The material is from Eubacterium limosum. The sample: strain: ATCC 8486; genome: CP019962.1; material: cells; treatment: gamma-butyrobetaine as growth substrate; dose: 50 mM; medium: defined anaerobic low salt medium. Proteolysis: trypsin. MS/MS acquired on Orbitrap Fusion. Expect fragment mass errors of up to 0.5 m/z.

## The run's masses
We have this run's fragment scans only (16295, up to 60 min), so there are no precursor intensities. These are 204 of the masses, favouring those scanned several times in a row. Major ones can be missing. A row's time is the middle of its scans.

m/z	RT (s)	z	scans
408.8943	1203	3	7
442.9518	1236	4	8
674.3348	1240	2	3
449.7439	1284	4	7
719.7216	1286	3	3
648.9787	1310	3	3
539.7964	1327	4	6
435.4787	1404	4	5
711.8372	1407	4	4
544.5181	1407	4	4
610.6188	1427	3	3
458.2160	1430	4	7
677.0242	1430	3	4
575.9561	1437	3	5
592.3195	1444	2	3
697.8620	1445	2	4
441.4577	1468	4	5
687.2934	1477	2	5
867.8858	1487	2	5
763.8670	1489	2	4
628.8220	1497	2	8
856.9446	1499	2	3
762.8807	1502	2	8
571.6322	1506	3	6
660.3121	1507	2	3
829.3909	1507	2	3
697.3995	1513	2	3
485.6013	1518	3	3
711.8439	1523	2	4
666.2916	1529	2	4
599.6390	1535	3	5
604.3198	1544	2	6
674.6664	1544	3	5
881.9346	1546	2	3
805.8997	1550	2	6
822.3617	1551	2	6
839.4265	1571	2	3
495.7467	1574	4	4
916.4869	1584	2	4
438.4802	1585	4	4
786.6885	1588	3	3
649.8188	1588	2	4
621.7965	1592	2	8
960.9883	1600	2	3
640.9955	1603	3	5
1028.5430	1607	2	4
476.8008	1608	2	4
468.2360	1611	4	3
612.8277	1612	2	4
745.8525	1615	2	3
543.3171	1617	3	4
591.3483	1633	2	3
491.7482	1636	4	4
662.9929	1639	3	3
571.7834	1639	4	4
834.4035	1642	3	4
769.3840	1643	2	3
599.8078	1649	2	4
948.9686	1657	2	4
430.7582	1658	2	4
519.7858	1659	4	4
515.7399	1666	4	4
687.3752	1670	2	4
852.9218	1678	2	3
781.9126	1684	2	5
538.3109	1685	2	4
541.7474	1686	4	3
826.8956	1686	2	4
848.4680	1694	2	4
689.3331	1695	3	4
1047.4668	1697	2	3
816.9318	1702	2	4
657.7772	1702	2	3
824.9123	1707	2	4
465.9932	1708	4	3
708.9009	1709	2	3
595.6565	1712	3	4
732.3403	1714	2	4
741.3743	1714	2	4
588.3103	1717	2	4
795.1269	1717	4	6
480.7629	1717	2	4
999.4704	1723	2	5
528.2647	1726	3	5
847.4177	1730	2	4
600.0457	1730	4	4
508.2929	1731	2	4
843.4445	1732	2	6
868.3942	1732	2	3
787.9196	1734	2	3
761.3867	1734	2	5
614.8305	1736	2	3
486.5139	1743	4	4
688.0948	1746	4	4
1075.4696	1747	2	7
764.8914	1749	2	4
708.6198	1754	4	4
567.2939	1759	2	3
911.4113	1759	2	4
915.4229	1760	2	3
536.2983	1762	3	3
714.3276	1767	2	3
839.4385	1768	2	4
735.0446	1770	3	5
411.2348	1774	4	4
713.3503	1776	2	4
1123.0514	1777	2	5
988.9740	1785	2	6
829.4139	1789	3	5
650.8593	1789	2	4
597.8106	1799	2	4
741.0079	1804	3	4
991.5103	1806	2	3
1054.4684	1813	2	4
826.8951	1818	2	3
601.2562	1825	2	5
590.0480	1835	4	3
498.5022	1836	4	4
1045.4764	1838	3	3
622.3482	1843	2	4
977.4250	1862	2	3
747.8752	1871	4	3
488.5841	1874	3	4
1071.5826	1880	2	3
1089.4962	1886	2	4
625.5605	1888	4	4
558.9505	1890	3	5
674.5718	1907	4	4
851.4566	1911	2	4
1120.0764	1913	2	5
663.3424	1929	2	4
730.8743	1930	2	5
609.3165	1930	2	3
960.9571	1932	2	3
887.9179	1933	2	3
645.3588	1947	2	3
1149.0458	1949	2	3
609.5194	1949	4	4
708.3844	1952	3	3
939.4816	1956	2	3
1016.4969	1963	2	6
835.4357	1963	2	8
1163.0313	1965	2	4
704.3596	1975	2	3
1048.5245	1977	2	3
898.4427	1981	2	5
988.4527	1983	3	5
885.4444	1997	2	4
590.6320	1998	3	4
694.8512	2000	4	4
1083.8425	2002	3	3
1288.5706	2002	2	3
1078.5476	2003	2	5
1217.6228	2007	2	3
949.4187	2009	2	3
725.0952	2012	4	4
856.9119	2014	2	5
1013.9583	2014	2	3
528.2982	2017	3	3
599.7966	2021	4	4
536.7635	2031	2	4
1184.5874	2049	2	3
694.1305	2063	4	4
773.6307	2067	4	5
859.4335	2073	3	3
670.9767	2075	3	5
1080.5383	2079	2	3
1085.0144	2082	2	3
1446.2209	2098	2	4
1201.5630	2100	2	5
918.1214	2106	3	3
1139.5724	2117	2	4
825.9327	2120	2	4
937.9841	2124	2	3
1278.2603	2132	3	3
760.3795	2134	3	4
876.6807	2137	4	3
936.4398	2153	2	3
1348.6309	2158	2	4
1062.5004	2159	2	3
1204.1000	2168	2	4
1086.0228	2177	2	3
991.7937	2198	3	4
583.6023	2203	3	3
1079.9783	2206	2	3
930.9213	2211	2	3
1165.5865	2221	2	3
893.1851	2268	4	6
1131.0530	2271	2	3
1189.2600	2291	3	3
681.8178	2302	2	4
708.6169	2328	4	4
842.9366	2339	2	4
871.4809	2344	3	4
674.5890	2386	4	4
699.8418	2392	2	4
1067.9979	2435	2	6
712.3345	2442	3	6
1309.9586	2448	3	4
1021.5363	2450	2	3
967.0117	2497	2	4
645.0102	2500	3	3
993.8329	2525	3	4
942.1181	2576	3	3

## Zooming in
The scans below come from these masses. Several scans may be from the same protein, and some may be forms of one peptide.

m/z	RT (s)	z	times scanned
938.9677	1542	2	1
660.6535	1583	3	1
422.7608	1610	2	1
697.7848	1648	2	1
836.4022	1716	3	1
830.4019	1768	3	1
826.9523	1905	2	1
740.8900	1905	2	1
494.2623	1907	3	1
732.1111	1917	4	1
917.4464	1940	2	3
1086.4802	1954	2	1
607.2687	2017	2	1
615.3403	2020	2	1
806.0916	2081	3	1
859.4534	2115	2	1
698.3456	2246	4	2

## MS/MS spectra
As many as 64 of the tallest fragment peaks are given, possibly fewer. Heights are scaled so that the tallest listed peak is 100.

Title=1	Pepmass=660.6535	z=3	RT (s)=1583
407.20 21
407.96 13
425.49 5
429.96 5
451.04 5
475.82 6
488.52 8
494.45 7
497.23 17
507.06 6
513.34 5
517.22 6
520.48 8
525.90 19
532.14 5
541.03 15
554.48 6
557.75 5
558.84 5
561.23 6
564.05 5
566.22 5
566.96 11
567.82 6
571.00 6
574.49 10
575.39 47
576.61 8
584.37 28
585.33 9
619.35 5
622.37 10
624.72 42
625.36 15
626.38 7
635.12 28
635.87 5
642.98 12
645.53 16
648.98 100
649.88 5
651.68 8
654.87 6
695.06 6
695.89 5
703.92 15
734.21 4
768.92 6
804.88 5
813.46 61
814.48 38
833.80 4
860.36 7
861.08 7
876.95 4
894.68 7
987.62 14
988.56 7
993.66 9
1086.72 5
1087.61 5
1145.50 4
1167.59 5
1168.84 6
Fragment ions: 574.49 y6 | 645.53 y7 +A | 813.46 y9 +PA | 451.04 y10(2+) +S | 987.62 y11 +S | 494.45 y11(2+) | 1086.72 y12 +V | 625.36 y13(2+) +Y | 497.23 b5 | 894.68 b8 +SFY | 993.66 b9 +V | 541.03 b10(2+) +S | 1167.59 b11 +S | 703.92 b14(2+) +PAA | 575.39 b11-H2O(2+) | 584.37 b6 or b11(2+) | 814.48 y9 13C | 988.56 y11 13C | 1087.61 y12 13C
Possible peptides:
#1 TSHGNSFYVSSPAAAEIGGK 0.99
From: Adhesin domain-containing protein (B2M23_05610, A0AAC9QSR7)

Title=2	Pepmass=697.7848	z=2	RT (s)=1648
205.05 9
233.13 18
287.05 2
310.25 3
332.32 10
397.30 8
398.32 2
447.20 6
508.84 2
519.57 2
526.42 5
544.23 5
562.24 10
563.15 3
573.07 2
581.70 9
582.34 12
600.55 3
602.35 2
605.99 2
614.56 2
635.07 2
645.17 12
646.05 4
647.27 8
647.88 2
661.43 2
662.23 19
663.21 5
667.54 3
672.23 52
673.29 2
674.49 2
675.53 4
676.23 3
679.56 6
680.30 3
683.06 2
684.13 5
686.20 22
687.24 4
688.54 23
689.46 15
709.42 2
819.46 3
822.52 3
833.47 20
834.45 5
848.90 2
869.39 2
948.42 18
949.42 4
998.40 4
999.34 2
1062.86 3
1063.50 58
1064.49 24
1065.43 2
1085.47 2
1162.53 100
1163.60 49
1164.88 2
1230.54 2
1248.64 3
Fragment ions: 310.25 y2 +YK | 397.30 y3 +S | 526.42 y4 +E | 686.20 y5 +C[Carbamidomethyl] | 833.47 y6 +F | 948.42 y7 +D | 1063.50 y8 +D | 1162.53 y9 +V | 581.70 y9(2+) | 647.27 y10(2+) +M | 233.13 b2 +TM | 332.32 b3 +V | 447.20 b4 +D | 562.24 b5 +D | 709.42 b6 +F | 869.39 b7 +C[Carbamidomethyl] | 998.40 b8 +E | 1085.47 b9 +S | 1248.64 b10 +Y | 544.23 b5-H2O | 1230.54 b10-H2O | 205.05 a2 | 688.54 prec-H2O(2+) | 398.32 y3 13C | 563.15 b5 13C | 687.24 y5 13C | 834.45 y6 13C | 949.42 y7 13C | 999.34 b8 13C | 1064.49 y8 13C | 1163.60 y9 13C
Possible peptides:
#1 TMVDDFC[Carbamidomethyl]ESYK 0.99
From: M18 family aminopeptidase (B2M23_19795, A0AAC9QXN0)

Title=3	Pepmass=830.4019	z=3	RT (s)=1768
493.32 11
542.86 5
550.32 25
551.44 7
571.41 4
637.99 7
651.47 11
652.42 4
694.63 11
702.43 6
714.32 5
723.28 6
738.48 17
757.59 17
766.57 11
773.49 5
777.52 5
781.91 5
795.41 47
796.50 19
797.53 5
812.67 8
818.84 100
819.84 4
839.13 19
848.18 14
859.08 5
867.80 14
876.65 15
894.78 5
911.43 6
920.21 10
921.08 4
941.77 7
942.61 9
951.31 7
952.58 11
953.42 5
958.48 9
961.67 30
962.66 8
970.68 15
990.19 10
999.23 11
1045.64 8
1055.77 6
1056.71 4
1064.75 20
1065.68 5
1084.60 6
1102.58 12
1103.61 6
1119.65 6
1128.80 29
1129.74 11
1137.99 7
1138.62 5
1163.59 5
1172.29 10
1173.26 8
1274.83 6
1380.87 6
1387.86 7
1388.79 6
Fragment ions: 493.32 y4 | 550.32 y5 +G | 651.47 y6 +T | 738.48 y7 +S | 795.41 y8 +G | 958.48 y9 +Y | 1045.64 y10 +S | 1102.58 y11 +G | 859.08 y16(2+) | 702.43 b6 | 773.49 b7 +A | 1274.83 b11 | 637.99 b11(2+) | 1387.86 b12 +I | 694.63 b12(2+) | 766.57 b14(2+) +GS | 848.18 b15(2+) +Y | 876.65 b16(2+) +G | 920.21 b17(2+) +S | 970.68 b18(2+) +T | 999.23 b19(2+) +G | 1064.75 b20(2+) +M | 1128.80 b21(2+) +Q | 1172.29 b22(2+) +S | 777.52 y8-H2O | 542.86 y11-H2O(2+) | 571.41 b5-H2O | 757.59 b14-H2O(2+) | 839.13 b15-H2O(2+) | 961.67 b18-H2O(2+) | 990.19 b19-H2O(2+) | 551.44 y5 13C | 652.42 y6 13C | 796.50 y8 13C | 1103.61 y11 13C | 1388.79 b12 13C
Possible peptides:
#1 TLC[Carbamidomethyl]TILADKEEIGSYGSTGMQSK 0.99
From: M18 family aminopeptidase (B2M23_19795, A0AAC9QXN0)

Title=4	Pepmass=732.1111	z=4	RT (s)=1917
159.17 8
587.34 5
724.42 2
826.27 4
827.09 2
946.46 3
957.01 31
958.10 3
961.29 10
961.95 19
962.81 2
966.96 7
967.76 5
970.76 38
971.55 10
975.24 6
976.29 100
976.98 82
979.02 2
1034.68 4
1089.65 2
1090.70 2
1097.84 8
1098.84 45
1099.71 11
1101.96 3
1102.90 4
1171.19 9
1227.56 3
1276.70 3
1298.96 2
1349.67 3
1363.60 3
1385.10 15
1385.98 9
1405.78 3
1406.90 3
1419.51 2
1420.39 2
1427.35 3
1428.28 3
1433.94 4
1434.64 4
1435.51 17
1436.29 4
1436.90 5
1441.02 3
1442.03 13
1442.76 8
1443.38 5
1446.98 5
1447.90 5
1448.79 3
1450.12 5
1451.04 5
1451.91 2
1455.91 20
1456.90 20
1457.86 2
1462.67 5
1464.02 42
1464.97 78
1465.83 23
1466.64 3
Fragment ions: no ion series assigned
Possible peptides: unidentified

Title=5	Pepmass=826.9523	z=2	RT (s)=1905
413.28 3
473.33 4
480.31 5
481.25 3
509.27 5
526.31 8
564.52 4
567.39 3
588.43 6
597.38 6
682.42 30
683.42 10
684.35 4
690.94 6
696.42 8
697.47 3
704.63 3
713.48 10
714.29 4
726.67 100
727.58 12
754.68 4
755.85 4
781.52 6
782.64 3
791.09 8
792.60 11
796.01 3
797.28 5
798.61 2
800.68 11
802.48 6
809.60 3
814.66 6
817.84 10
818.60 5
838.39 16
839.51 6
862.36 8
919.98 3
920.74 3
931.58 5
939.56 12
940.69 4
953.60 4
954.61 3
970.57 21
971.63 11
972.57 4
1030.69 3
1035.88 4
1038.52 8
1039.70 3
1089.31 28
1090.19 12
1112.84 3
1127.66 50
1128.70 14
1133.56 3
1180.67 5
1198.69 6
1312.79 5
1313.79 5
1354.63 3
Fragment ions: 473.33 y4 | 588.43 y5 +D | 802.48 y7 +TL | 931.58 y8 +E | 1030.69 y9 +V | 1127.66 y10 +P | 1198.69 y11 +A | 1312.79 y12 +N | 713.48 y13(2+) +I | 526.31 b5 | 509.27 b5-NH3 | 817.84 prec-H2O(2+) | 1128.70 y10 13C | 1313.79 y12 13C
Possible peptides:
#1 LNINAPVETLDLNAR 0.99
From: Adhesin domain-containing protein (B2M23_05610, A0AAC9QSR7)

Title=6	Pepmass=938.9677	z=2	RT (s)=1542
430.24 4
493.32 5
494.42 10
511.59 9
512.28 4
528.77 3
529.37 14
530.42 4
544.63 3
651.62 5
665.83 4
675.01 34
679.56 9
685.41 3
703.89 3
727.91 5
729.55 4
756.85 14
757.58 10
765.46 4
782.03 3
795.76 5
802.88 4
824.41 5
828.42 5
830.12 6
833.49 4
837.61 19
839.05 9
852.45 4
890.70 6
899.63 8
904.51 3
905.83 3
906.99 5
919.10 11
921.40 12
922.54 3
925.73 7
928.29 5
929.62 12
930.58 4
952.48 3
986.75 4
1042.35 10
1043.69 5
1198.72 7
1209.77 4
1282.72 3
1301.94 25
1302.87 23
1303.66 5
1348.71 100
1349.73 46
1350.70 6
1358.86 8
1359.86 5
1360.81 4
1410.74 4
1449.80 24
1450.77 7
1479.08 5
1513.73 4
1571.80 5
Fragment ions: 679.56 y6 | 952.48 y9 +TGD | 1348.71 y13 | 675.01 y13(2+) | 1449.80 y14 +T | 782.03 y15(2+) +I | 839.05 y16(2+) +N | 529.37 b5 | 824.41 b8 +PPT | 925.73 b9 +T | 1198.72 b12 +TGD | 833.49 y8-H2O | 512.28 b5-NH3 | 530.42 b5 13C | 1349.73 y13 13C | 1450.77 y14 13C
Possible peptides:
#1 TVNITPPTTTGDPQSGYK 0.90
From: YbbR domain-containing protein (B2M23_00285, A0AAC9QR81)

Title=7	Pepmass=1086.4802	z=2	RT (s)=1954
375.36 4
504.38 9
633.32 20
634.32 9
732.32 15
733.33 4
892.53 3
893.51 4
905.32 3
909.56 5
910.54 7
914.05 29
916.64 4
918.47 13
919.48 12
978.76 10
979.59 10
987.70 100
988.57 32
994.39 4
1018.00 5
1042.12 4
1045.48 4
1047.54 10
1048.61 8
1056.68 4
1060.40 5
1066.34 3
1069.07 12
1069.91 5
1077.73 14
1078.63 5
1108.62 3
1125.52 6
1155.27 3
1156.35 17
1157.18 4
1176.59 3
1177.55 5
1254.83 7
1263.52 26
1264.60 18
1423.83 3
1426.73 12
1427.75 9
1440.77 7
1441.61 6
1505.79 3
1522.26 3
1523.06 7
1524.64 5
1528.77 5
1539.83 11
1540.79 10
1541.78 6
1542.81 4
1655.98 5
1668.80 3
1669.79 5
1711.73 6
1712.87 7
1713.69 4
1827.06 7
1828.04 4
Fragment ions: no ion series assigned
Possible peptides: no peptide assigned

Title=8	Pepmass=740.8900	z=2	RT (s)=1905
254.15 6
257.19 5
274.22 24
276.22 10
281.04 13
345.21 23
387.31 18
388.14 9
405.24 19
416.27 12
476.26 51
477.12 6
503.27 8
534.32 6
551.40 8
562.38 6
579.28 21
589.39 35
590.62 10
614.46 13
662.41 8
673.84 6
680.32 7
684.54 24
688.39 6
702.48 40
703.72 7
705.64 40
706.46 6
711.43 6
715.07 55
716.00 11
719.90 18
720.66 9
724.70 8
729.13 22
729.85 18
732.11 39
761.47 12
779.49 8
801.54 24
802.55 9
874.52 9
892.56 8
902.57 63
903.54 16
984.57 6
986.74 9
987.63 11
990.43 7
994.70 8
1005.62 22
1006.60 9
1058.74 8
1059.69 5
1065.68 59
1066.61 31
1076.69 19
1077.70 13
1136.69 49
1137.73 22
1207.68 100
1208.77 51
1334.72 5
Fragment ions: 276.22 y2 +EK | 405.24 y3 +E | 476.26 y4 +A | 589.39 y5 +L | 702.48 y6 +L | 801.54 y7 +V | 902.57 y8 +T | 1065.68 y9 +Y | 1136.69 y10 +A | 1207.68 y11 +A | 274.22 b2 +LC[Carbamidomethyl] | 345.21 b3 +A | 416.27 b4 +A | 579.28 b5 +Y | 680.32 b6 +T | 779.49 b7 +V | 892.56 b8 +L | 1005.62 b9 +L | 1076.69 b10 +A | 1334.72 b12 +EE | 387.31 y3-H2O | 257.19 b2-NH3 | 562.38 b5-NH3 | 662.41 b6-H2O | 761.47 b7-H2O | 874.52 b8-H2O | 987.63 b9-H2O | 551.40 a5 | 684.54 y12(2+) or y6-H2O | 732.11 prec-H2O(2+) | 477.12 y4 13C | 802.55 y7 13C | 903.54 y8 13C | 1006.60 b9 13C | 1066.61 y9 13C | 1077.70 b10 13C | 1137.73 y10 13C | 1208.77 y11 13C
Possible peptides:
#1 LC[Carbamidomethyl]AAYTVLLAEEK 0.99
From: M18 family aminopeptidase (B2M23_19795, A0AAC9QXN0)

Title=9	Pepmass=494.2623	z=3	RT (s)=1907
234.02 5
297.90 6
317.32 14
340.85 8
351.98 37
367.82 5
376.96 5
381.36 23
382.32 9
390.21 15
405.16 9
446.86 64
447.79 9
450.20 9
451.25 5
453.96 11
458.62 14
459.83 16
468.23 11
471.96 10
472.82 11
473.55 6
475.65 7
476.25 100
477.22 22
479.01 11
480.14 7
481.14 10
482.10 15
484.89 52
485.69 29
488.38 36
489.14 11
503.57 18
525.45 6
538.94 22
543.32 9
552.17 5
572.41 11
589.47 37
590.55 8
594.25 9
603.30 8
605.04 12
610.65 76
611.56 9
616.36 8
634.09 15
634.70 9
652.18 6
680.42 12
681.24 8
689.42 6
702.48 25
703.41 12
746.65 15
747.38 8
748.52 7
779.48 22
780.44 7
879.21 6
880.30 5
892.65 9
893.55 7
The same neutral mass as scan 8, in a different charge state and at about the same time. Shared peaks include scan 8's b6, b7, b8, y3, y4, y5 and y6.
Fragment ions: 405.16 y3 +EEK | 476.25 y4 +A | 589.47 y5 +L | 702.48 y6 +L | 351.98 y6(2+) | 680.42 b6 | 340.85 b6(2+) | 779.48 b7 +V | 390.21 b7(2+) | 892.65 b8 +L | 446.86 b8(2+) | 503.57 b9(2+) +L | 538.94 b10(2+) +A | 572.41 y5-NH3 | 381.36 b7-H2O(2+) | 317.32 a3 | 488.38 prec-H2O(3+) | 477.22 y4 13C | 590.55 y5 13C | 703.41 y6 13C | 780.44 b7 13C
Possible peptides:
#1 LC[Carbamidomethyl]AAYTVLLAEEK 0.90
From: M18 family aminopeptidase (B2M23_19795, A0AAC9QXN0)

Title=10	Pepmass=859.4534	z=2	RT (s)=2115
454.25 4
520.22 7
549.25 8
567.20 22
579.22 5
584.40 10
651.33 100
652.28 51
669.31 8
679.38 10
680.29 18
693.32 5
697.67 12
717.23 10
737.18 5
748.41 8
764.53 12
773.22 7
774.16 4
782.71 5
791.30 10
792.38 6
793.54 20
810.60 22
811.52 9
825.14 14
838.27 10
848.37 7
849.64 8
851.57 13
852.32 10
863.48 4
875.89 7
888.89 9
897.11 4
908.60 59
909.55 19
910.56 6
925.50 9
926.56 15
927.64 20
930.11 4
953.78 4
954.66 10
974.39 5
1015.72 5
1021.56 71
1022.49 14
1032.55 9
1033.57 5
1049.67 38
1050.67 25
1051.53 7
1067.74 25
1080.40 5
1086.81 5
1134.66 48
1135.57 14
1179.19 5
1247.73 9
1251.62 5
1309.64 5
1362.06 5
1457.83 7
Fragment ions: 651.33 y5 | 764.53 y6 +I | 851.57 y7 +S | 908.60 y8 +G | 1021.56 y9 +I | 1134.66 y10 +I | 1247.73 y11 +L | 584.40 b6 | 697.67 b7 +I | 810.60 b8 +I | 954.66 b10 +GS | 1067.74 b11 +I | 1457.83 y13-NH3 | 454.25 b5-NH3 | 679.38 b7-H2O | 793.54 b8-NH3 | 849.64 b9-H2O | 1049.67 b11-H2O | 652.28 y5 13C | 811.52 b8 13C | 909.55 y8 13C | 1022.49 y9 13C | 1135.57 y10 13C
Possible peptides:
#1 GEGLNLIIGSIPYEDK 0.99
From: M18 family aminopeptidase (B2M23_19795, A0AAC9QXN0)

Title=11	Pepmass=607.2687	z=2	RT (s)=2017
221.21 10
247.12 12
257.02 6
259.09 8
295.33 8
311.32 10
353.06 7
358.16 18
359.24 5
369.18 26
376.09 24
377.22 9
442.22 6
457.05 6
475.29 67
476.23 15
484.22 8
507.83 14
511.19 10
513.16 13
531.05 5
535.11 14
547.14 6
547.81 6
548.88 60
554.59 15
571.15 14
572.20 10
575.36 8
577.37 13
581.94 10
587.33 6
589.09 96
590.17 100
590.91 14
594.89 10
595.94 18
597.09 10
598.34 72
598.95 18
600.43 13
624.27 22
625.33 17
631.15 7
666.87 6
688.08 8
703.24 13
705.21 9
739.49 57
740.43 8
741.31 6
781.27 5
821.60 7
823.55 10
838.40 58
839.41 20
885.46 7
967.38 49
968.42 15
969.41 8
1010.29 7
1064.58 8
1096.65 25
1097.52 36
Fragment ions: 247.12 y2 +EV | 376.09 y3 +E | 475.29 y4 +V | 590.17 y5 +D | 703.24 y6 +L | 511.19 b4 | 624.27 b5 +L | 739.49 b6 +D | 838.40 b7 +V | 967.38 b8 +E | 1096.65 b9 +E | 358.16 y3-H2O | 598.34 prec-H2O(2+) | 359.24 y3-H2O 13C | 377.22 y3 13C | 476.23 y4 13C | 740.43 b6 13C | 839.41 b7 13C | 968.42 b8 13C
Possible peptides:
#1 TDFM[Oxidation]LDVEEV 0.99
From: Large ribosomal subunit protein uL30 (rpmD, A0A0U3FNC3)

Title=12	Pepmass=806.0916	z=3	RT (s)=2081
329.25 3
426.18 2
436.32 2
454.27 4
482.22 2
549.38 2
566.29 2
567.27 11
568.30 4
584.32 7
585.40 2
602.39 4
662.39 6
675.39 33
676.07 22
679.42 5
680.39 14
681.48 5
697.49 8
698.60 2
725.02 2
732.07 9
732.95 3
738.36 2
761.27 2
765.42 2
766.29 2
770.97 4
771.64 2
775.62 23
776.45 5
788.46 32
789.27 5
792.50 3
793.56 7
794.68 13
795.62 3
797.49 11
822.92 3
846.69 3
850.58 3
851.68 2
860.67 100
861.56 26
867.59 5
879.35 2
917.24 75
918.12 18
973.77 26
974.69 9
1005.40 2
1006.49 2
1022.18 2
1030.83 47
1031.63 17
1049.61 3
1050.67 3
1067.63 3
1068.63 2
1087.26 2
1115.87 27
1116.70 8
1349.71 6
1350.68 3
Against scan 10, this peptide measures about 698.36 Da heavier. The peaks in common include that scan's b7 and b11. Moved by the same mass: scan 10's y5 to 1349.71 (y12 here).
Fragment ions: 602.39 y6 | 1349.71 y12 | 675.39 y12(2+) | 732.07 y13(2+) +I | 775.62 y14(2+) +S | 860.67 y16(2+) +IG | 917.24 y17(2+) +I | 973.77 y18(2+) +L | 1030.83 y19(2+) +N | 1115.87 y21(2+) +GL | 697.49 b7 | 867.59 b9 +IG | 1067.63 b11 +SI | 454.27 b5-NH3 | 566.29 b6-H2O | 567.27 b6-NH3 | 679.42 b7-H2O | 680.39 b7-NH3 | 792.50 b8-H2O | 793.56 b8-NH3 | 1049.61 b11-H2O | 329.25 a4 | 568.30 b6-NH3 13C | 681.48 b7-NH3 13C | 698.60 b7 13C | 1068.63 b11 13C | 1350.68 y12 13C
Possible peptides:
#1 GEGLNLIIGSIPYEDKDIGDAVK 0.99
From: M18 family aminopeptidase (B2M23_19795, A0AAC9QXN0)

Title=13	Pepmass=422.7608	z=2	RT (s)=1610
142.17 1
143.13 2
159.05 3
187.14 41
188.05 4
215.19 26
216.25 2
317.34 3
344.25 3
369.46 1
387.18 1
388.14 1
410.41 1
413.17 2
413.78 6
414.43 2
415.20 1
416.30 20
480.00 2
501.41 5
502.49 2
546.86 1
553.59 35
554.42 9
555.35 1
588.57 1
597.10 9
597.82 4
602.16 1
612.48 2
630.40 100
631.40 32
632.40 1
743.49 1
Fragment ions: 317.34 y3 +GLK | 501.41 y5 +AL | 630.40 y6 +E | 215.19 b2 +TI | 344.25 b3 +E | 187.14 a2 | 413.78 prec-H2O(2+) | 502.49 y5 13C | 631.40 y6 13C
Possible peptides:
#1 TIEALGLK 0.99
From: Large ribosomal subunit protein uL30 (rpmD, A0A0U3FNC3)

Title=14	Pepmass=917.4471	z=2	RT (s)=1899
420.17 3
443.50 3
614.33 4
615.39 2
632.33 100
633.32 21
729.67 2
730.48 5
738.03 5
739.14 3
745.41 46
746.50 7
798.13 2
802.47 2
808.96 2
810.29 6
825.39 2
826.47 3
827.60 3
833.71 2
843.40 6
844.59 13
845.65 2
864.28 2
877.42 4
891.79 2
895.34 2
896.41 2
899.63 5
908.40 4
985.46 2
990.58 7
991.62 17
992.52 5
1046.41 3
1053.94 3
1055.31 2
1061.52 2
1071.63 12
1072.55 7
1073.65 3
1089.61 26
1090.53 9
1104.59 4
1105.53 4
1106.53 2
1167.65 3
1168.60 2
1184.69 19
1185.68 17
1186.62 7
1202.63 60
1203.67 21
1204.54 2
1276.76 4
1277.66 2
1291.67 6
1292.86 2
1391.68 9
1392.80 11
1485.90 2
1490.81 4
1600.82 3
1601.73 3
Fragment ions: 420.17 y4 | 632.33 y6 +PD | 745.41 y7 +I | 844.59 y8 +V | 991.62 y9 +F | 1104.59 y10 +I | 1276.76 y12 +GD | 1391.68 y13 +D | 1490.81 y14 +V | 730.48 b7 | 843.40 b8 +I | 990.58 b9 +F | 1089.61 b10 +V | 1202.63 b11 +I | 1485.90 b14 +PDA | 614.33 y6-H2O | 825.39 b8-H2O | 1071.63 b10-H2O | 1184.69 b11-H2O | 633.32 y6 13C | 746.50 y7 13C | 845.65 y8 13C | 992.52 y9 13C | 1090.53 b10 13C | 1203.67 b11 13C | 1277.66 y12 13C
Possible peptides:
#1 NTQVDGDIFVIPDADSK 0.99
From: Adhesin domain-containing protein (B2M23_05610, A0AAC9QSR7)

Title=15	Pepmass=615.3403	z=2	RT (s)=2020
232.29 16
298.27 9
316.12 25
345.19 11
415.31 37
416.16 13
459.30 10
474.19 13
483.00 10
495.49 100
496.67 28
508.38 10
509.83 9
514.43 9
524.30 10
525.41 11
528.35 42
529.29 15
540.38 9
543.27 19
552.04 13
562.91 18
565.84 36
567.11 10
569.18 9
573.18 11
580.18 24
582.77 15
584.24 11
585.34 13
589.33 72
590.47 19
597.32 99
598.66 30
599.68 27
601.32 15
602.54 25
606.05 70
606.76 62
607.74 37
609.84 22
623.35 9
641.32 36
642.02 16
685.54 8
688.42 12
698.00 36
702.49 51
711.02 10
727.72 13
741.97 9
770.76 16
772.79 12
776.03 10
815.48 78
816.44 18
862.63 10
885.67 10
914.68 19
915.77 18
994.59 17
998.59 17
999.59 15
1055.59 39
Fragment ions: 232.29 y2 +GR | 345.19 y3 +I | 474.19 y4 +E | 589.33 y5 +D | 702.49 y6 +L | 815.48 y7 +I | 914.68 y8 +V | 514.43 y9(2+) +L | 316.12 b3 +DSL | 415.31 b4 +V | 528.35 b5 +I | 641.32 b6 +L | 885.67 b8 +DE | 998.59 b9 +I | 1055.59 b10 +G | 298.27 b3-H2O | 623.35 b6-H2O | 606.05 prec-H2O(2+) | 416.16 b4 13C | 529.29 b5 13C | 590.47 y5 13C | 816.44 y7 13C
Possible peptides:
#1 DSLVILDEIGR 0.99
From: DNA mismatch repair protein MutS (mutS, A0AAC9QX20)

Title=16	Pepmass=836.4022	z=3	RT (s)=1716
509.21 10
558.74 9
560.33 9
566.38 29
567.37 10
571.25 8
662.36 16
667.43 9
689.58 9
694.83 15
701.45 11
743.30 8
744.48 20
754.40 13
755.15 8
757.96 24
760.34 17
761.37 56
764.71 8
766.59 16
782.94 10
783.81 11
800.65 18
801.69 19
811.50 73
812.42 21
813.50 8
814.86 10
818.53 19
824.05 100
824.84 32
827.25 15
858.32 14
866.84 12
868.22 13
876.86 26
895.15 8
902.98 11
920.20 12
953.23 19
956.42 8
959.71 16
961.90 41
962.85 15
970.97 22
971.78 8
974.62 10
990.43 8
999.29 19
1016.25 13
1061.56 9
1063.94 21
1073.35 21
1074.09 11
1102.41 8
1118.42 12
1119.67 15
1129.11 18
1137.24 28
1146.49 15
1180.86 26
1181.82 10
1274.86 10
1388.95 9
Fragment ions: 509.21 y4 | 566.38 y5 +G | 667.43 y6 +T | 754.40 y7 +S | 811.50 y8 +G | 974.62 y9 +Y | 1061.56 y10 +S | 1118.42 y11 +G | 866.84 y16(2+) | 1146.49 y21(2+) | 764.71 y21(3+) | 766.59 b14(2+) | 920.20 b17(2+) +YGS | 999.29 b19(2+) +TG | 956.42 y9-H2O | 571.25 b5-H2O | 961.90 b18-H2O(2+) or b18-NH3(2+) | 567.37 y5 13C | 812.42 y8 13C
Possible peptides:
#1 TLC[Carbamidomethyl]TILADKEEIGSYGSTGM[Oxidation]QSK isolated at M+2 0.99
From: M18 family aminopeptidase (B2M23_19795, A0AAC9QXN0)

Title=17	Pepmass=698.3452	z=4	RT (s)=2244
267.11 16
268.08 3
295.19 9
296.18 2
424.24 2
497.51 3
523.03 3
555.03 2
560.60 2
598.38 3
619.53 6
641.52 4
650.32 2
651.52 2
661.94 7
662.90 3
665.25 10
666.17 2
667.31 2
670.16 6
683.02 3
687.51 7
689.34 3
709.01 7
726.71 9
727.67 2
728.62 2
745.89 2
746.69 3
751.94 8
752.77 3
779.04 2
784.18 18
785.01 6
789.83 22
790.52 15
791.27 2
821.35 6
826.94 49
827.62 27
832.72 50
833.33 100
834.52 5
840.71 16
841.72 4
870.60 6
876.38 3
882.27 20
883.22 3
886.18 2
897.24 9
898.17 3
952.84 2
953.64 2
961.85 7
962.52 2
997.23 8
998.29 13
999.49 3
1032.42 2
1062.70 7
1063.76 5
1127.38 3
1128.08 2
Fragment ions: 784.18 y13(2+) | 840.71 y14(2+) +I | 897.24 y15(2+) +L | 997.23 y17(2+) +AE | 665.25 y17(3+) | 1062.70 y18(2+) +M | 751.94 y19(3+) +E | 789.83 y20(3+) +N | 882.27 y22(3+) +FE | 295.19 b2 +FF | 424.24 b3 +E | 667.31 b5 +NE | 998.29 b8 +MAE | 826.94 y21-H2O(3+) | 267.11 a2 | 726.71 y12(2+) or b12(2+) | 832.72 y21(3+) or b14-H2O(2+) | 999.49 b8 13C
Possible peptides:
#1 FFENEMAELIDLTEDHKPELTLR 0.99
From: M18 family aminopeptidase (B2M23_19795, A0AAC9QXN0)

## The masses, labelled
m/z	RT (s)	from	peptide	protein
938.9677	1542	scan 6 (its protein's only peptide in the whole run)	TVNITPPTTTGDPQSGYK	YbbR domain-containing protein (A0AAC9QR81) (rests on one peptide)
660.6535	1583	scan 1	TSHGNSFYVSSPAAAEIGGK	Adhesin domain-containing protein (A0AAC9QSR7)
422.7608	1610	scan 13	TIEALGLK	rpmD
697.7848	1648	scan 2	TMVDDFC[Carbamidomethyl]ESYK	M18 family aminopeptidase (A0AAC9QXN0)
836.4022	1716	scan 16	TLC[Carbamidomethyl]TILADKEEIGSYGSTGM[Oxidation]QSK isolated at M+2	M18 family aminopeptidase (A0AAC9QXN0)
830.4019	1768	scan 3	TLC[Carbamidomethyl]TILADKEEIGSYGSTGMQSK	M18 family aminopeptidase (A0AAC9QXN0)
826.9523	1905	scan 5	LNINAPVETLDLNAR	Adhesin domain-containing protein (A0AAC9QSR7)
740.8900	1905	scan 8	LC[Carbamidomethyl]AAYTVLLAEEK	M18 family aminopeptidase (A0AAC9QXN0)
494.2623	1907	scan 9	LC[Carbamidomethyl]AAYTVLLAEEK	M18 family aminopeptidase (A0AAC9QXN0)
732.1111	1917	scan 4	unassigned	-
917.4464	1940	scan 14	NTQVDGDIFVIPDADSK	Adhesin domain-containing protein (A0AAC9QSR7)
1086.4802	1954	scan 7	unassigned	-
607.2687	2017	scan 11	TDFM[Oxidation]LDVEEV	rpmD
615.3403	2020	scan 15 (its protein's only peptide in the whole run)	DSLVILDEIGR	mutS (rests on one peptide)
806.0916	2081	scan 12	GEGLNLIIGSIPYEDKDIGDAVK	M18 family aminopeptidase (A0AAC9QXN0)
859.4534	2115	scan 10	GEGLNLIIGSIPYEDK	M18 family aminopeptidase (A0AAC9QXN0)
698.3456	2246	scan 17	FFENEMAELIDLTEDHKPELTLR	M18 family aminopeptidase (A0AAC9QXN0)

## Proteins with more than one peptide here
- Scans 1, 5 and 14: 3 peptides of Adhesin domain-containing protein (B2M23_05610, A0AAC9QSR7). These scans cover residues 70-86, 112-131 and 186-200 of its 423 residues.
- Scans 2, 3, 8, 9, 10, 12, 16 and 17: 6 peptides of M18 family aminopeptidase (B2M23_19795, A0AAC9QXN0). These scans cover residues 33-43, 54-66, 206-228 and 299-344 of its 480 residues.
- Scans 11 and 13: 2 peptides of Large ribosomal subunit protein uL30 (rpmD, A0A0U3FNC3). These scans cover residues 23-30 and 51-60 of its 60 residues.